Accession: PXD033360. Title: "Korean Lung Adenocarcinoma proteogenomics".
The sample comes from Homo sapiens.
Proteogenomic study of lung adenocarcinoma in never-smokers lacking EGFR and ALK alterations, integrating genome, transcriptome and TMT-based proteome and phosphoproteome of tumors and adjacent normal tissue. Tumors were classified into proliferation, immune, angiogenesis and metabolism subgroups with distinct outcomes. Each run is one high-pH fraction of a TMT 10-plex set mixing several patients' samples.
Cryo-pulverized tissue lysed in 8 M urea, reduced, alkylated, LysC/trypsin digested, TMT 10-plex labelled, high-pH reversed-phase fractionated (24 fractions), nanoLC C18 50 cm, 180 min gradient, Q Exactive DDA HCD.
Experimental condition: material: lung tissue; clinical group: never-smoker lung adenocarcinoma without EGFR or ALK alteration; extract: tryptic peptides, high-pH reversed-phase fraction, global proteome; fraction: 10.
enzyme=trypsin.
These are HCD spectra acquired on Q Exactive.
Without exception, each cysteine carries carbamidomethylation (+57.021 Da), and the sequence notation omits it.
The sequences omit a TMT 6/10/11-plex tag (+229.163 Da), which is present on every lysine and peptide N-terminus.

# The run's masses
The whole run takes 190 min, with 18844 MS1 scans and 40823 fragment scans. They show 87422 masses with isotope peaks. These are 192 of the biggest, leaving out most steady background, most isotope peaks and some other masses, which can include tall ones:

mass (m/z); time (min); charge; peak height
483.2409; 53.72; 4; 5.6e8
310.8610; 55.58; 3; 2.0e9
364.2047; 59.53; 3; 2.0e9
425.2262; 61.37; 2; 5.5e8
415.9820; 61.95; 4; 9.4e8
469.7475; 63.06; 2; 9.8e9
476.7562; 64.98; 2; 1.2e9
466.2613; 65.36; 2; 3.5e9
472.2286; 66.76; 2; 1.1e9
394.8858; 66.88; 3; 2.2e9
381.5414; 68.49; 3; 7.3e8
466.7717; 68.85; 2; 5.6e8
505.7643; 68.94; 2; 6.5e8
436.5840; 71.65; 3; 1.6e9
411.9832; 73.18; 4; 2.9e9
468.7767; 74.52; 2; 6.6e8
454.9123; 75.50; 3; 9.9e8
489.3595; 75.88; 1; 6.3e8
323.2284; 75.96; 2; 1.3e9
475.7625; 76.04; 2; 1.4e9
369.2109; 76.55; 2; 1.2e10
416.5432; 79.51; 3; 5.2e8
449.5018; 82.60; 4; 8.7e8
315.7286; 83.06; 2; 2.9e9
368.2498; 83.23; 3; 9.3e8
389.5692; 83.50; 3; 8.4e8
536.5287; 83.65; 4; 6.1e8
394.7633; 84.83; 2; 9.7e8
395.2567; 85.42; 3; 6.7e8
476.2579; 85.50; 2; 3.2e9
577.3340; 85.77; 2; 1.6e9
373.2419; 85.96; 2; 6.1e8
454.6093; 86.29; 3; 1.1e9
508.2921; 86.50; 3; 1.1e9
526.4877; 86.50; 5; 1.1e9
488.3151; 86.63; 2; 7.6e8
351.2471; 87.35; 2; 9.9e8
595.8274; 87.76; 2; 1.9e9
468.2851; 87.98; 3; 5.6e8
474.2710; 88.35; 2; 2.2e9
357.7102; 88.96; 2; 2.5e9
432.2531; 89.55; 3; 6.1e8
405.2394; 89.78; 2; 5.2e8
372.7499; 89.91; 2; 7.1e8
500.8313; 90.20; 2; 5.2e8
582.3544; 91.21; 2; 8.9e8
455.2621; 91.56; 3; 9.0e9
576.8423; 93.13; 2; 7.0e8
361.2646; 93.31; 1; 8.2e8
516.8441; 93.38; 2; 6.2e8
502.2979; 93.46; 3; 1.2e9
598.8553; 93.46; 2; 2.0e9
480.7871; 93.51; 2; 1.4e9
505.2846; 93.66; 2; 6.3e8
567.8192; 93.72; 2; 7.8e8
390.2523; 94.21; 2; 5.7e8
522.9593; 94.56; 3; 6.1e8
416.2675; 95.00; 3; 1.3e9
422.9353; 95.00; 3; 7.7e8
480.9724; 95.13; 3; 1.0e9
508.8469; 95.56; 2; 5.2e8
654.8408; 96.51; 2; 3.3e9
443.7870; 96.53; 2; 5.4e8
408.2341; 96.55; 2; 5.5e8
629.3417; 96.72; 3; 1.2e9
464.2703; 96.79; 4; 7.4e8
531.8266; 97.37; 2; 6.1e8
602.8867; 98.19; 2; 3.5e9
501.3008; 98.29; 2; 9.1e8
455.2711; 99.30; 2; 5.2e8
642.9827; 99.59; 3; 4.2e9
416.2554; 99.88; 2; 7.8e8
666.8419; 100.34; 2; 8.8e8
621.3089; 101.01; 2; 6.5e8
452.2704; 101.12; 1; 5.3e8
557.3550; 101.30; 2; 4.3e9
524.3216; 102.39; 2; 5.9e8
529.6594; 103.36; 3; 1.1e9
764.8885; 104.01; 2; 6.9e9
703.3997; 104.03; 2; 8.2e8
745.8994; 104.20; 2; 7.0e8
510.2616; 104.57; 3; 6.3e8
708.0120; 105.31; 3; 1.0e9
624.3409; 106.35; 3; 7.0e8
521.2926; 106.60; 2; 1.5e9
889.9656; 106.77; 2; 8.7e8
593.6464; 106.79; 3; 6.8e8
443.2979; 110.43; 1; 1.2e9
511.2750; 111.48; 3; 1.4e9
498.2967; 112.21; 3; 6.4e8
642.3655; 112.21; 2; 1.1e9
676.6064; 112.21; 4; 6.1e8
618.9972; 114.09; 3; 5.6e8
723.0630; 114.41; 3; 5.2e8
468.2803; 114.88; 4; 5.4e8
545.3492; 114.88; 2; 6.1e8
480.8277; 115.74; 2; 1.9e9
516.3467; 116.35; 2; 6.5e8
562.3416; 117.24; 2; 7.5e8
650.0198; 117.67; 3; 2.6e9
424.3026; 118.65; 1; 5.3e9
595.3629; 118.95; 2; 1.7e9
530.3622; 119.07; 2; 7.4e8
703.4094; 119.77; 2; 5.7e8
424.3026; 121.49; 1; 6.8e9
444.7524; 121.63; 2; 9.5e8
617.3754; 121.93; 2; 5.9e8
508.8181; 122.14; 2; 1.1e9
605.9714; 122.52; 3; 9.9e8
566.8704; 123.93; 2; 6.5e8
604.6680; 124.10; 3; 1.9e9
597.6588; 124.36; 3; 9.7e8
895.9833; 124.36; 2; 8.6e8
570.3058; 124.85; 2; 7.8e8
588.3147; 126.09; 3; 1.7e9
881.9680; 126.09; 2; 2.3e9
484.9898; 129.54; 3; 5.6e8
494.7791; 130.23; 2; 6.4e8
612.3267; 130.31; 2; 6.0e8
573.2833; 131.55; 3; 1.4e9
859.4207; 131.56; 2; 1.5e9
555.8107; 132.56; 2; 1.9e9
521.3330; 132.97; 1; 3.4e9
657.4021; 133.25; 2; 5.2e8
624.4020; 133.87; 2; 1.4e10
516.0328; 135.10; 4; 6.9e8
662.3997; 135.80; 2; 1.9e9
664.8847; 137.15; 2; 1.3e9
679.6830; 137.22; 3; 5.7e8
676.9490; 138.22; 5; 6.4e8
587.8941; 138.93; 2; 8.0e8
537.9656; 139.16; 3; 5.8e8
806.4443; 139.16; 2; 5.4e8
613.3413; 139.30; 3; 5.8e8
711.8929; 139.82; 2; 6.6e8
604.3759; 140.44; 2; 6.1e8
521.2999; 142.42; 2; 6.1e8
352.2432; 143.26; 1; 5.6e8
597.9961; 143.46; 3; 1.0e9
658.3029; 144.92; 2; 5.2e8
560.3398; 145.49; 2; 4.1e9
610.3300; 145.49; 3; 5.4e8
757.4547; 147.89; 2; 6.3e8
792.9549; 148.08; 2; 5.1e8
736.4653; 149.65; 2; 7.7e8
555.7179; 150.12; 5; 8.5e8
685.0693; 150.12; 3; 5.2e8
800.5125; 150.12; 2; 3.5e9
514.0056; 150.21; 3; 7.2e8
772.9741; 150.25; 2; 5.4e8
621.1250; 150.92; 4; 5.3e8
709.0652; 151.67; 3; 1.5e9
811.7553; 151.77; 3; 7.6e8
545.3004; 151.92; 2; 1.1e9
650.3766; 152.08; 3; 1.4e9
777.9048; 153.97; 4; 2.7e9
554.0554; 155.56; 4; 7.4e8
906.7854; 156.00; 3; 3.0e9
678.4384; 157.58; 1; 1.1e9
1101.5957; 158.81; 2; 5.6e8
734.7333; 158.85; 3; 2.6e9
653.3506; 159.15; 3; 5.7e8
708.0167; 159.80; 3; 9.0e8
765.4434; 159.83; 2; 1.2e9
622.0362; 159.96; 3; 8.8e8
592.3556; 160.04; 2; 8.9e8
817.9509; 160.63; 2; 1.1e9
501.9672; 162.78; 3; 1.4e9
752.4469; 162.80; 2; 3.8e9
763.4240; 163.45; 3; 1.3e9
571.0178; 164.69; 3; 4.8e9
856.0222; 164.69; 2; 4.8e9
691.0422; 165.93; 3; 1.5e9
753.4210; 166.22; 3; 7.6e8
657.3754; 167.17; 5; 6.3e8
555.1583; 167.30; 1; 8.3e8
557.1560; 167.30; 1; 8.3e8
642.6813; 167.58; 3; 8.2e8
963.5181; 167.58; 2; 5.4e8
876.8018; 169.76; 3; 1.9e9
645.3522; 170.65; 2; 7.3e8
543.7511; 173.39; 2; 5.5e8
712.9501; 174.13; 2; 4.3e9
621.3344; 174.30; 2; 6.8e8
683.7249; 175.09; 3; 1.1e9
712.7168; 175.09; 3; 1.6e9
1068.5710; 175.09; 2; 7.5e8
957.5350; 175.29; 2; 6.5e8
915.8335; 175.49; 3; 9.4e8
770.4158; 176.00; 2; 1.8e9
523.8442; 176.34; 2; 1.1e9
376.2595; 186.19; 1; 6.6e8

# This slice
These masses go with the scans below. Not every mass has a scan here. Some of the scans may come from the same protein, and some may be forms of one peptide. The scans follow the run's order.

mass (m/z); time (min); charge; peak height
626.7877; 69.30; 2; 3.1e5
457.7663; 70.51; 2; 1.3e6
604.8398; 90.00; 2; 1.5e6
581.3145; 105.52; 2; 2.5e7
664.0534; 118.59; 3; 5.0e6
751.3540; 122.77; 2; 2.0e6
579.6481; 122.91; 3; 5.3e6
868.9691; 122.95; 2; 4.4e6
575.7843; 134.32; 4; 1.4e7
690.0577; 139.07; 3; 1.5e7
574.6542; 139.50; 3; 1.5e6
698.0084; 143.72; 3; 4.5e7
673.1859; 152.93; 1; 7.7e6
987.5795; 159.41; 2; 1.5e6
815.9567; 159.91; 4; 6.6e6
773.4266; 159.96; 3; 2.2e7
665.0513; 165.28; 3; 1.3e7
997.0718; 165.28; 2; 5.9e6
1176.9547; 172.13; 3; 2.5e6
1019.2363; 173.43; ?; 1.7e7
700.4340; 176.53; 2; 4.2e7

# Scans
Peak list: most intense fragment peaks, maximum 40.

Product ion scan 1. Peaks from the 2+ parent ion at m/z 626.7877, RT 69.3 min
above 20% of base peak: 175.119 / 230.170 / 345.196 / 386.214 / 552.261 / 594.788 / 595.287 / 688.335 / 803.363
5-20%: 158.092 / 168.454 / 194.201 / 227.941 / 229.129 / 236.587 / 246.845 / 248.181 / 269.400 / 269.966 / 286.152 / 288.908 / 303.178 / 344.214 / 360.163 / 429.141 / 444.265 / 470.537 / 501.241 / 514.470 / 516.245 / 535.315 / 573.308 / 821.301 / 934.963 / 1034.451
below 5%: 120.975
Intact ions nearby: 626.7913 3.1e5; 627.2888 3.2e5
Candidate sequences:
1) DVEDDM[Oxidation]QR (confidence 99%)
Source protein: N-alpha-acetyltransferase 35, NatC auxiliary subunit (NAA35, Q5VZE5)
Annotation: 175.119 = y1, 303.178 = y2, 345.196 = b1, 444.265 = b2, 573.308 = b3, 688.335 = b4, 803.363 = b5, 158.092 = y1-NH3, 286.152 = y2-NH3, 386.214 = y3-CH4SO, 501.241 = y4-CH4SO, 594.788 = precursor-CH4SO++, 230.170 = tag ion, 595.287 = precursor-CH4SO++ 13C

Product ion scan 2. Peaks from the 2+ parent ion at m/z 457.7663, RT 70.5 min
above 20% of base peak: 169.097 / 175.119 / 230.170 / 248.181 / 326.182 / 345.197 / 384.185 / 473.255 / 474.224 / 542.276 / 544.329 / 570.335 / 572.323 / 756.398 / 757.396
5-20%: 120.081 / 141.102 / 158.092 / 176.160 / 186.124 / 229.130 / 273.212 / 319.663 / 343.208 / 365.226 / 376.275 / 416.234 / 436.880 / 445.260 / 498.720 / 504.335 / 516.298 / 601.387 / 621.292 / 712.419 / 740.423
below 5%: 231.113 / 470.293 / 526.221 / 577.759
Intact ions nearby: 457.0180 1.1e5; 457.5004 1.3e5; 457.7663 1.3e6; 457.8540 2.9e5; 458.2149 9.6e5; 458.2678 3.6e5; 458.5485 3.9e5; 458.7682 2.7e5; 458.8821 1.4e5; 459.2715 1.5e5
Candidate sequences:
1) DAGVPAR (confidence 90%)
Source protein: DNA-binding protein SMUBP-2 (IGHMBP2, P38935)
Annotation: 175.119 = y1, 343.208 = y3, 570.335 = y6, 345.197 = b1, 416.234 = b2, 473.255 = b3, 572.323 = b4, 158.092 = y1-NH3, 229.130 = y2-NH3, 326.182 = y3-NH3, 445.260 = a3, 544.329 = a4, 141.102 = int. PA-CO, 169.097 = int. PA, 230.170 = tag ion

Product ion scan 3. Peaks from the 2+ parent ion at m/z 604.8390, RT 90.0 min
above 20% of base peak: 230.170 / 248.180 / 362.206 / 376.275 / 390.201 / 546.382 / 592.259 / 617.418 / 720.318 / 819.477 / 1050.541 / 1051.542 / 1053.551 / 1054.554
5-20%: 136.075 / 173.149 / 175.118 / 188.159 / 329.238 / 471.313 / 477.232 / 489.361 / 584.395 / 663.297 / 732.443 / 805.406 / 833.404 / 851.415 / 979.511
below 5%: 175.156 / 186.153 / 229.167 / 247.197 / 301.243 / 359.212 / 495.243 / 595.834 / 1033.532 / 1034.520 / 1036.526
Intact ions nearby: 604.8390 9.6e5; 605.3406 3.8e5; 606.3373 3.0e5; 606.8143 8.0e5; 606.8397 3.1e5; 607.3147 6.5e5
Candidate sequences:
1) CSDAGLK (confidence 99%)
Source protein: Very large A-kinase anchor protein (CRYBG3, Q68DQ2)
Annotation: 376.275 = y1, 489.361 = y2, 546.382 = y3, 617.418 = y4, 732.443 = y5, 819.477 = y6, 390.201 = b1, 477.232 = b2, 592.259 = b3, 663.297 = b4, 720.318 = b5, 833.404 = b6, 362.206 = a1, 805.406 = a6, 595.834 = precursor-H2O++, 230.170 = tag ion

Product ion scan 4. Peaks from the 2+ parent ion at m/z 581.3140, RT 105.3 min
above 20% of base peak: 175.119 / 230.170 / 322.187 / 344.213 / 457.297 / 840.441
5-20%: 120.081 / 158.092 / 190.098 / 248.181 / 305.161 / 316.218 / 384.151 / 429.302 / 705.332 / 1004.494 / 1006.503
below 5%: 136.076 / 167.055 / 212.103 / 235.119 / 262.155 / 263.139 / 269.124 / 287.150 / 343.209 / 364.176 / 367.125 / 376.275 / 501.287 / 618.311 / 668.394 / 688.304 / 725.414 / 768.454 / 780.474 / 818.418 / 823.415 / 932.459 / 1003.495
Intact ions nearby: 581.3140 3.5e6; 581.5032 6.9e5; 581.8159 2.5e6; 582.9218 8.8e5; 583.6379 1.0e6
Candidate sequences:
1) NLPNGDFR (confidence 99%)
Source protein: Complement C1r subcomponent (C1R, P00736)
Annotation: 175.119 = y1, 322.187 = y2, 705.332 = y6, 818.418 = y7, 344.213 = b1, 457.297 = b2, 668.394 = b4, 725.414 = b5, 840.441 = b6, 158.092 = y1-NH3, 305.161 = y2-NH3, 688.304 = y6-NH3, 823.415 = b6-NH3, 316.218 = a1, 429.302 = a2, 212.103 = int. PN, 269.124 = int. PNG, 384.151 = int. PNGD, 120.081 = imm F, 230.170 = tag ion

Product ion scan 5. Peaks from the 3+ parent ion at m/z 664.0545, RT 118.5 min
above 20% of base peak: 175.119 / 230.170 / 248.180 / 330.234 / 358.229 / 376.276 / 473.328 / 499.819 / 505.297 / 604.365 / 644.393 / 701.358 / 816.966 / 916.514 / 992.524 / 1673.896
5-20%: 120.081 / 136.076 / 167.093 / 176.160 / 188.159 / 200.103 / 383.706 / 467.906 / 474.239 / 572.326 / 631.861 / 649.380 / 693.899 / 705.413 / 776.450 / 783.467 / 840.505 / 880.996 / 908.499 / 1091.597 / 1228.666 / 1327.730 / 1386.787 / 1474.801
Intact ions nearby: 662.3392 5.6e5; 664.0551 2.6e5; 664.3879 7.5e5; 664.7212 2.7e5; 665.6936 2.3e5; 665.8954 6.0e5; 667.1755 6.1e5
Candidate sequences:
1) QFVTATDVVRGNPK (confidence 99%)
Source protein: Plastin-2 (LCP1, P13796)
Annotation: 376.276 = y1, 473.328 = y2, 644.393 = y4, 499.819 = y7++, 1386.787 = y11, 693.899 = y11++, 816.966 = y13++, 358.229 = b1, 505.297 = b2, 604.365 = b3, 705.413 = b4, 776.450 = b5, 992.524 = b7, 1091.597 = b8, 783.467 = y5-NH3, 330.234 = a1, 120.081 = imm F, 230.170 = tag ion

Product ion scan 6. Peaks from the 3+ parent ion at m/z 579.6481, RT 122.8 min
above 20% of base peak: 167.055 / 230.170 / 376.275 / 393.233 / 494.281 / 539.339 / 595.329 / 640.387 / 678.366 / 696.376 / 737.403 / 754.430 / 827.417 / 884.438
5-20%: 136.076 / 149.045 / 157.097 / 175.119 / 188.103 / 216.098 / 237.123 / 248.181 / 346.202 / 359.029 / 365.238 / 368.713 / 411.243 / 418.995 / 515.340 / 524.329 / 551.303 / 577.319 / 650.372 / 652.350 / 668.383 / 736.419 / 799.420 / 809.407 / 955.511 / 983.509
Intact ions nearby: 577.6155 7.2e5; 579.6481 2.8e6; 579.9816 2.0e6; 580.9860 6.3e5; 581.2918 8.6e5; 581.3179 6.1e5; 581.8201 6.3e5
Candidate sequences:
1) YTTTMGVNTYK (confidence 99%)
Source protein: Complement C1r subcomponent (C1R, P00736)
Annotation: 376.275 = y1, 539.339 = y2, 640.387 = y3, 754.430 = y4, 393.233 = b1, 494.281 = b2, 595.329 = b3, 696.376 = b4, 827.417 = b5, 884.438 = b6, 983.509 = b7, 736.419 = y4-H2O, 737.403 = y4-NH3, 368.713 = y4-H2O++, 577.319 = b3-H2O, 678.366 = b4-H2O, 809.407 = b5-H2O, 365.238 = a1, 668.383 = a4, 799.420 = a5, 955.511 = a7, 157.097 = int. GV, 188.103 = int. NT-CO, 216.098 = int. NT, 136.076 = imm Y, 230.170 = tag ion

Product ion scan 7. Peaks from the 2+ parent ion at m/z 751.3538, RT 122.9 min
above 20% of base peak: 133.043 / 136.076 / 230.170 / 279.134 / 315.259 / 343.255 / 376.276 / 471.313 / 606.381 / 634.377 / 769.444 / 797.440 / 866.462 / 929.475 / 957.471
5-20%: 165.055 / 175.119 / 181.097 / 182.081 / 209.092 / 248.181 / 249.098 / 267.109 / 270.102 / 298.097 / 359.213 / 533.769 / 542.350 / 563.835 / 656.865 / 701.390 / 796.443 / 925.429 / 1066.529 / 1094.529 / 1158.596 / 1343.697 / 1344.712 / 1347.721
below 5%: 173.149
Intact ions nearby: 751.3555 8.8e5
Candidate sequences:
1) IQYYCHEPY (confidence 99%)
Source protein: Complement C1r subcomponent (C1R, P00736)
Annotation: 182.081 = y1, 279.134 = y2, 343.255 = b1, 471.313 = b2, 634.377 = b3, 797.440 = b4, 957.471 = b5, 1094.529 = b6, 315.259 = a1, 606.381 = a3, 769.444 = a4, 929.475 = a5, 1066.529 = a6, 249.098 = int. HE-H2O, 267.109 = int. HE, 270.102 = int. CH-CO, 298.097 = int. CH, 133.043 = imm C(cam), 136.076 = imm Y, 230.170 = tag ion

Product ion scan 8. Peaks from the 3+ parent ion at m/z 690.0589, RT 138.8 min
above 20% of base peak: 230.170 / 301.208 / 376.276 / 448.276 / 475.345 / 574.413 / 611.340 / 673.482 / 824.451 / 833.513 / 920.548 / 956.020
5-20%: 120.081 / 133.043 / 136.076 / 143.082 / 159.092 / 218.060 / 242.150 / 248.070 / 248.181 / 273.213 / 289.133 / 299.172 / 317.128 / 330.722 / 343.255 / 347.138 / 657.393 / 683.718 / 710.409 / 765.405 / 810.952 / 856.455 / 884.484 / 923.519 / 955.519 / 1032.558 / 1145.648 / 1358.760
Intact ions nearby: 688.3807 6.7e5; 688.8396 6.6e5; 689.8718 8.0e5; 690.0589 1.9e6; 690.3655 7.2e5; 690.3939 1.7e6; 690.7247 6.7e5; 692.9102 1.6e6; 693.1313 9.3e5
Candidate sequences:
1) AFYVNVLNEEQRK (confidence 99%)
Source protein: Catalase (CAT, P04040)
Annotation: 376.276 = y1, 330.722 = y3++, 1032.558 = y6, 1145.648 = y7, 1358.760 = y9, 810.952 = y11++, 884.484 = y12++, 301.208 = b1, 448.276 = b2, 611.340 = b3, 710.409 = b4, 824.451 = b5, 923.519 = b6, 273.213 = a1, 120.081 = imm F, 136.076 = imm Y, 230.170 = tag ion

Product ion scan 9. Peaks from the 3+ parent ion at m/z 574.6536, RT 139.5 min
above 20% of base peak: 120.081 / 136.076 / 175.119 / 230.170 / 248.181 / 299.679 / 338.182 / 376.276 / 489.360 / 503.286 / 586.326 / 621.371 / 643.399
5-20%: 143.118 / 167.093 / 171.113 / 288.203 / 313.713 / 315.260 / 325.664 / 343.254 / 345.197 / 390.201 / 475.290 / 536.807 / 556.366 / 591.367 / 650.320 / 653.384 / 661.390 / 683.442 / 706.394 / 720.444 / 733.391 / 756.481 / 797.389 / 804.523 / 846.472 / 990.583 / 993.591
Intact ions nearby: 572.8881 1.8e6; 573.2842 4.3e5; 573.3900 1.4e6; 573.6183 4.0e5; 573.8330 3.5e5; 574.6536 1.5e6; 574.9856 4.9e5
Candidate sequences:
1) CIM[Oxidation]FLEGHLK (confidence 99%)
Source protein: U4/U6 small nuclear ribonucleoprotein Prp4 (PRPF4, O43172)
Annotation: 376.276 = y1, 489.360 = y2, 313.713 = y3++, 683.442 = y4, 390.201 = b1, 503.286 = b2, 650.320 = b3, 797.389 = b4, 586.326 = b3-CH4SO, 733.391 = b4-CH4SO, 846.472 = b5-CH4SO, 475.290 = a2, 120.081 = imm F, 230.170 = tag ion

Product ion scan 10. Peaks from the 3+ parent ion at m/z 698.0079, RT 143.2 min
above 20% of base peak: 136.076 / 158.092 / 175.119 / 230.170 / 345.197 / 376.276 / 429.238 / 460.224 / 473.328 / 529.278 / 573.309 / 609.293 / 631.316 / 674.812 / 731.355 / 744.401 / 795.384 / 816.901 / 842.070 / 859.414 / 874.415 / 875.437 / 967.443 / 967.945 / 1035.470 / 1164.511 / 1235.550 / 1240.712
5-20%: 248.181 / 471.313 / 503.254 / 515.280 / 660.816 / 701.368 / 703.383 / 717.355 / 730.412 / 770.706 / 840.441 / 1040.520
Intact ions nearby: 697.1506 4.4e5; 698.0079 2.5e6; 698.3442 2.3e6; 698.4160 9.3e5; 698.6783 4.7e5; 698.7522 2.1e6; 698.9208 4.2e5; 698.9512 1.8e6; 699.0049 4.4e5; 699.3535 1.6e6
Candidate sequences:
1) DDIQRAECMLQQAER (confidence 99%)
Source protein: Plastin-2 (LCP1, P13796)
Annotation: 175.119 = y1, 503.254 = y4, 631.316 = y5, 744.401 = y6, 875.437 = y7, 1035.470 = y8, 1164.511 = y9, 1235.550 = y10, 816.901 = y13++, 874.415 = y14++, 345.197 = b1, 460.224 = b2, 573.309 = b3, 701.368 = b4, 429.238 = b5++, 529.278 = b7++, 609.293 = b8++, 674.812 = b9++, 731.355 = b10++, 795.384 = b11++, 859.414 = b12++, 158.092 = y1-NH3, 840.441 = b5-NH3, 1040.520 = b7-NH3, 230.170 = tag ion

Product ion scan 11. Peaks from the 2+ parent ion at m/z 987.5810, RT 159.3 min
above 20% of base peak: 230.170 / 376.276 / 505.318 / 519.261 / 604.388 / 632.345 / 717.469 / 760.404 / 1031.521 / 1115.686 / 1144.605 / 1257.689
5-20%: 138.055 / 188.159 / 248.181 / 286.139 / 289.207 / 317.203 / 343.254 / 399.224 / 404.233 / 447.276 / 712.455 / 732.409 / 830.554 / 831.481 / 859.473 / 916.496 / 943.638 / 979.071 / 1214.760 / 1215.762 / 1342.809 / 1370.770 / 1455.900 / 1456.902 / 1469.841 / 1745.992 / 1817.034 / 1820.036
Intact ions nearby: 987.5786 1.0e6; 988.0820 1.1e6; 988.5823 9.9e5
Candidate sequences:
1) SSDIQVGDLIIVEK (confidence 99%)
Source protein: Probable phospholipid-transporting ATPase IIB (ATP9B, O43861)
Annotation: 376.276 = y1, 505.318 = y2, 604.388 = y3, 717.469 = y4, 830.554 = y5, 943.638 = y6, 1115.686 = y8, 1214.760 = y9, 1342.809 = y10, 1455.900 = y11, 317.203 = b1, 404.233 = b2, 519.261 = b3, 632.345 = b4, 760.404 = b5, 859.473 = b6, 916.496 = b7, 1031.521 = b8, 1144.605 = b9, 1257.689 = b10, 1370.770 = b11, 1469.841 = b12, 289.207 = a1, 732.409 = a5, 831.481 = a6, 979.071 = precursor-NH3++, 286.139 = int. GDL, 399.224 = int. GDLI, 230.170 = tag ion, 1215.762 = y9 13C, 1456.902 = y11 13C

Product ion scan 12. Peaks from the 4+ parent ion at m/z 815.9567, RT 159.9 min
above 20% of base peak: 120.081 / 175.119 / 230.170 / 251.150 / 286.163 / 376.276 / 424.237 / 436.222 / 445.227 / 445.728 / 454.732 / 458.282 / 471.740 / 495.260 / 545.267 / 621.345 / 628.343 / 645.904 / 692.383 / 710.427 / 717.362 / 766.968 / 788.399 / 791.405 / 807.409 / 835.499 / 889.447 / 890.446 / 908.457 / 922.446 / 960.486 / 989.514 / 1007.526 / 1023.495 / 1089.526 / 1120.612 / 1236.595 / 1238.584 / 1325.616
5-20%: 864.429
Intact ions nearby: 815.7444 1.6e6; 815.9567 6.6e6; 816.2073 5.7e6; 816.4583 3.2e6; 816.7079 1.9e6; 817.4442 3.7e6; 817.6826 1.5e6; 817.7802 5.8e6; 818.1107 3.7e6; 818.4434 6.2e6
Candidate sequences:
1) EEASAATAEFLQLHLESVEELKK isolated at M+1 (confidence 99%)
Source protein: Syntaxin-17 (STX17, P56962)
Annotation: 376.276 = y1, 645.904 = y7++, 710.427 = y8++, 766.968 = y9++, 835.499 = y10++, 717.362 = b5, 788.399 = b6, 889.447 = b7, 960.486 = b8, 1089.526 = b9, 1236.595 = b10, 120.081 = imm F, 230.170 = tag ion, 890.446 = b7 13C

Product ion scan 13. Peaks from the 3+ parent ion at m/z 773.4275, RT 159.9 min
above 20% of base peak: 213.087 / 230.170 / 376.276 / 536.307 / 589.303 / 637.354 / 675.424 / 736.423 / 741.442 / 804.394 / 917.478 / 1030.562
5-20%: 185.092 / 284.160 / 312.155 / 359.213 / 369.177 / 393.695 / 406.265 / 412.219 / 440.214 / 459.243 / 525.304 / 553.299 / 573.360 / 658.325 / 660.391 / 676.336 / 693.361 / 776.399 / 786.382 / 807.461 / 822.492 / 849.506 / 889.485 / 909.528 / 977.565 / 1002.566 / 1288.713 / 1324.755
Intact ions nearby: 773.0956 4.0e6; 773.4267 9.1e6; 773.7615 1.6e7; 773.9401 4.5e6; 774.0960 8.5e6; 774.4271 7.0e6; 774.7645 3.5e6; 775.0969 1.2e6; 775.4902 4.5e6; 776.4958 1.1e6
Candidate sequences:
1) ETESQLLPDVGAIVTCK (confidence 99%)
Source protein: Exosome complex component CSL4 (EXOSC1, Q9Y3B2)
Annotation: 376.276 = y1, 536.307 = y2, 637.354 = y3, 736.423 = y4, 849.506 = y5, 977.565 = y7, 1288.713 = y10, 359.213 = b1, 589.303 = b3, 676.336 = b4, 804.394 = b5, 917.478 = b6, 1030.562 = b7, 658.325 = b4-H2O, 786.382 = b5-H2O, 776.399 = a5, 889.485 = a6, 1002.566 = a7, 185.092 = int. PD-CO, 213.087 = int. PD, 312.155 = int. PDV, 369.177 = int. PDVG, 440.214 = int. PDVGA, 553.299 = int. PDVGAI, 230.170 = tag ion

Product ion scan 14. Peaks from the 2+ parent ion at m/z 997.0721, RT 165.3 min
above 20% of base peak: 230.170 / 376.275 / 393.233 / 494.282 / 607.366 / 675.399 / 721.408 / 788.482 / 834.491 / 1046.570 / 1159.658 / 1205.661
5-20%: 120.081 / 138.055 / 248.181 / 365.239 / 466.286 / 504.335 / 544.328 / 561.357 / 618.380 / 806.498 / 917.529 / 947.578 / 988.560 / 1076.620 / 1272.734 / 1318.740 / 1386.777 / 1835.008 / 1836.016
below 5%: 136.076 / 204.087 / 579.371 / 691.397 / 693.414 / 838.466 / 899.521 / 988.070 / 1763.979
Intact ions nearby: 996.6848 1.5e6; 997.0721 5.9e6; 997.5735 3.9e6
Candidate sequences:
1) YTLNILEEIGGGQK (confidence 99%)
Source protein: Plastin-2 (LCP1, P13796)
Annotation: 376.275 = y1, 504.335 = y2, 561.357 = y3, 618.380 = y4, 675.399 = y5, 788.482 = y6, 917.529 = y7, 1046.570 = y8, 1159.658 = y9, 1272.734 = y10, 1386.777 = y11, 393.233 = b1, 494.282 = b2, 607.366 = b3, 721.408 = b4, 834.491 = b5, 947.578 = b6, 1076.620 = b7, 1205.661 = b8, 1318.740 = b9, 544.328 = y3-NH3, 899.521 = y7-H2O, 365.239 = a1, 466.286 = a2, 579.371 = a3, 693.414 = a4, 806.498 = a5, 988.070 = precursor-H2O++, 988.560 = precursor-NH3++, 136.076 = imm Y, 230.170 = tag ion

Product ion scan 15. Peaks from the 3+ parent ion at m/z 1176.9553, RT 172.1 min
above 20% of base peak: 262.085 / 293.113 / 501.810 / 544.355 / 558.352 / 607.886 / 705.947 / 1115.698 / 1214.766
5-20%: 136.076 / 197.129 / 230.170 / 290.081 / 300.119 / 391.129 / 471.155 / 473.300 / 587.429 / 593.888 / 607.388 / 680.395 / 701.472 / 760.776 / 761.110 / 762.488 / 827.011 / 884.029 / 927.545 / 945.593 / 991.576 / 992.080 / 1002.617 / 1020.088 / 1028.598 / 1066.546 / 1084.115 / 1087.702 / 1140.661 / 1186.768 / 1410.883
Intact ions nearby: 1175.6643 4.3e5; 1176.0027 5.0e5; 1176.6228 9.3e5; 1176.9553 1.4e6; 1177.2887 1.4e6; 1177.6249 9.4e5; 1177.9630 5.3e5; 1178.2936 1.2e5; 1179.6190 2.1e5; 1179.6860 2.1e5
Candidate sequences: no confident match

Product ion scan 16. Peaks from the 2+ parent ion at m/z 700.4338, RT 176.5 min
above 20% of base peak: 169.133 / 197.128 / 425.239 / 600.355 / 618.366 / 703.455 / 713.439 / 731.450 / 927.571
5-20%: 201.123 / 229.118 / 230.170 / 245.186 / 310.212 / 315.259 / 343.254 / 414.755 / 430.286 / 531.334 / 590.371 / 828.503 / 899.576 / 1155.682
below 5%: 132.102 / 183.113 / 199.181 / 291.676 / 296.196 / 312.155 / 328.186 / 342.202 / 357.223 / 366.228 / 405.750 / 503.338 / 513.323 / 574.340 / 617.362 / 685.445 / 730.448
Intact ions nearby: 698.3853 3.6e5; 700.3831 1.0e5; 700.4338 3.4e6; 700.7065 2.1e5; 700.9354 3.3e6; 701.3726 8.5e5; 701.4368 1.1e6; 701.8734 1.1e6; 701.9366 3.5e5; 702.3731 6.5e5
Candidate sequences:
1) ISTSLPVLDLI (confidence 99%)
Source protein: Plastin-2 (LCP1, P13796) (or a close relative)
Annotation: 132.102 = y1, 245.186 = y2, 343.254 = b1, 430.286 = b2, 531.334 = b3, 618.366 = b4, 731.450 = b5, 828.503 = b6, 927.571 = b7, 1155.682 = b9, 342.202 = y3-H2O, 513.323 = b3-H2O, 600.355 = b4-H2O, 713.439 = b5-H2O, 315.259 = a1, 503.338 = a3, 590.371 = a4, 703.455 = a5, 899.576 = a7, 169.133 = int. PV-CO, 183.113 = int. SL-H2O, 197.128 = int. PV, 201.123 = int. SL, 229.118 = int. LD, 310.212 = int. LPV, 328.186 = int. VLD, 425.239 = int. PVLD, 230.170 = tag ion

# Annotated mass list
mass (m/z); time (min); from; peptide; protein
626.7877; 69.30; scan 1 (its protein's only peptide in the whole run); DVEDDM[Oxidation]QR; NAA35 (rests on one peptide)
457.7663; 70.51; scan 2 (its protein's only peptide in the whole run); DAGVPAR; IGHMBP2 (rests on one peptide)
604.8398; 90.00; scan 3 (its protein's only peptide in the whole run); CSDAGLK; CRYBG3 (rests on one peptide)
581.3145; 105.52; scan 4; NLPNGDFR; C1R
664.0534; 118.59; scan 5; QFVTATDVVRGNPK; LCP1
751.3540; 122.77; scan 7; IQYYCHEPY; C1R
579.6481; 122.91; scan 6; YTTTMGVNTYK; C1R
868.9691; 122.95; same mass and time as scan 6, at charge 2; YTTTMGVNTYK; C1R
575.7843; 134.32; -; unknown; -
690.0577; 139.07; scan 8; AFYVNVLNEEQRK; CAT
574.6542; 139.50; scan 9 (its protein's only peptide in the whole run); CIM[Oxidation]FLEGHLK; PRPF4 (rests on one peptide)
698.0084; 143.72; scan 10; DDIQRAECMLQQAER; LCP1
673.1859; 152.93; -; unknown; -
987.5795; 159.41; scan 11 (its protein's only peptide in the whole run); SSDIQVGDLIIVEK; ATP9B (rests on one peptide)
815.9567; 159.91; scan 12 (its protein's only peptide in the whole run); EEASAATAEFLQLHLESVEELKK isolated at M+1; STX17 (rests on one peptide)
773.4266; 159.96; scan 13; ETESQLLPDVGAIVTCK; EXOSC1
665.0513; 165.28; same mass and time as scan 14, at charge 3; YTLNILEEIGGGQK; LCP1
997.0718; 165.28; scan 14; YTLNILEEIGGGQK; LCP1
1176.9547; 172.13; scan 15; unknown; -
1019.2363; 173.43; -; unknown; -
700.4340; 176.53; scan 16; ISTSLPVLDLI; LCP1 (or a close relative)

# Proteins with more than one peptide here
- Scans 4, 6 and 7: 3 peptides of Complement C1r subcomponent (C1R, P00736). These scans cover residues 381-399 and 402-410 of its 705 residues.
- Scans 5, 10, 14 and 16: 4 peptides of Plastin-2 (LCP1, P13796). These scans cover residues 329-343, 348-361, 502-515 and 546-556 of its 627 residues. 1 of the peptides could also come from a close relative.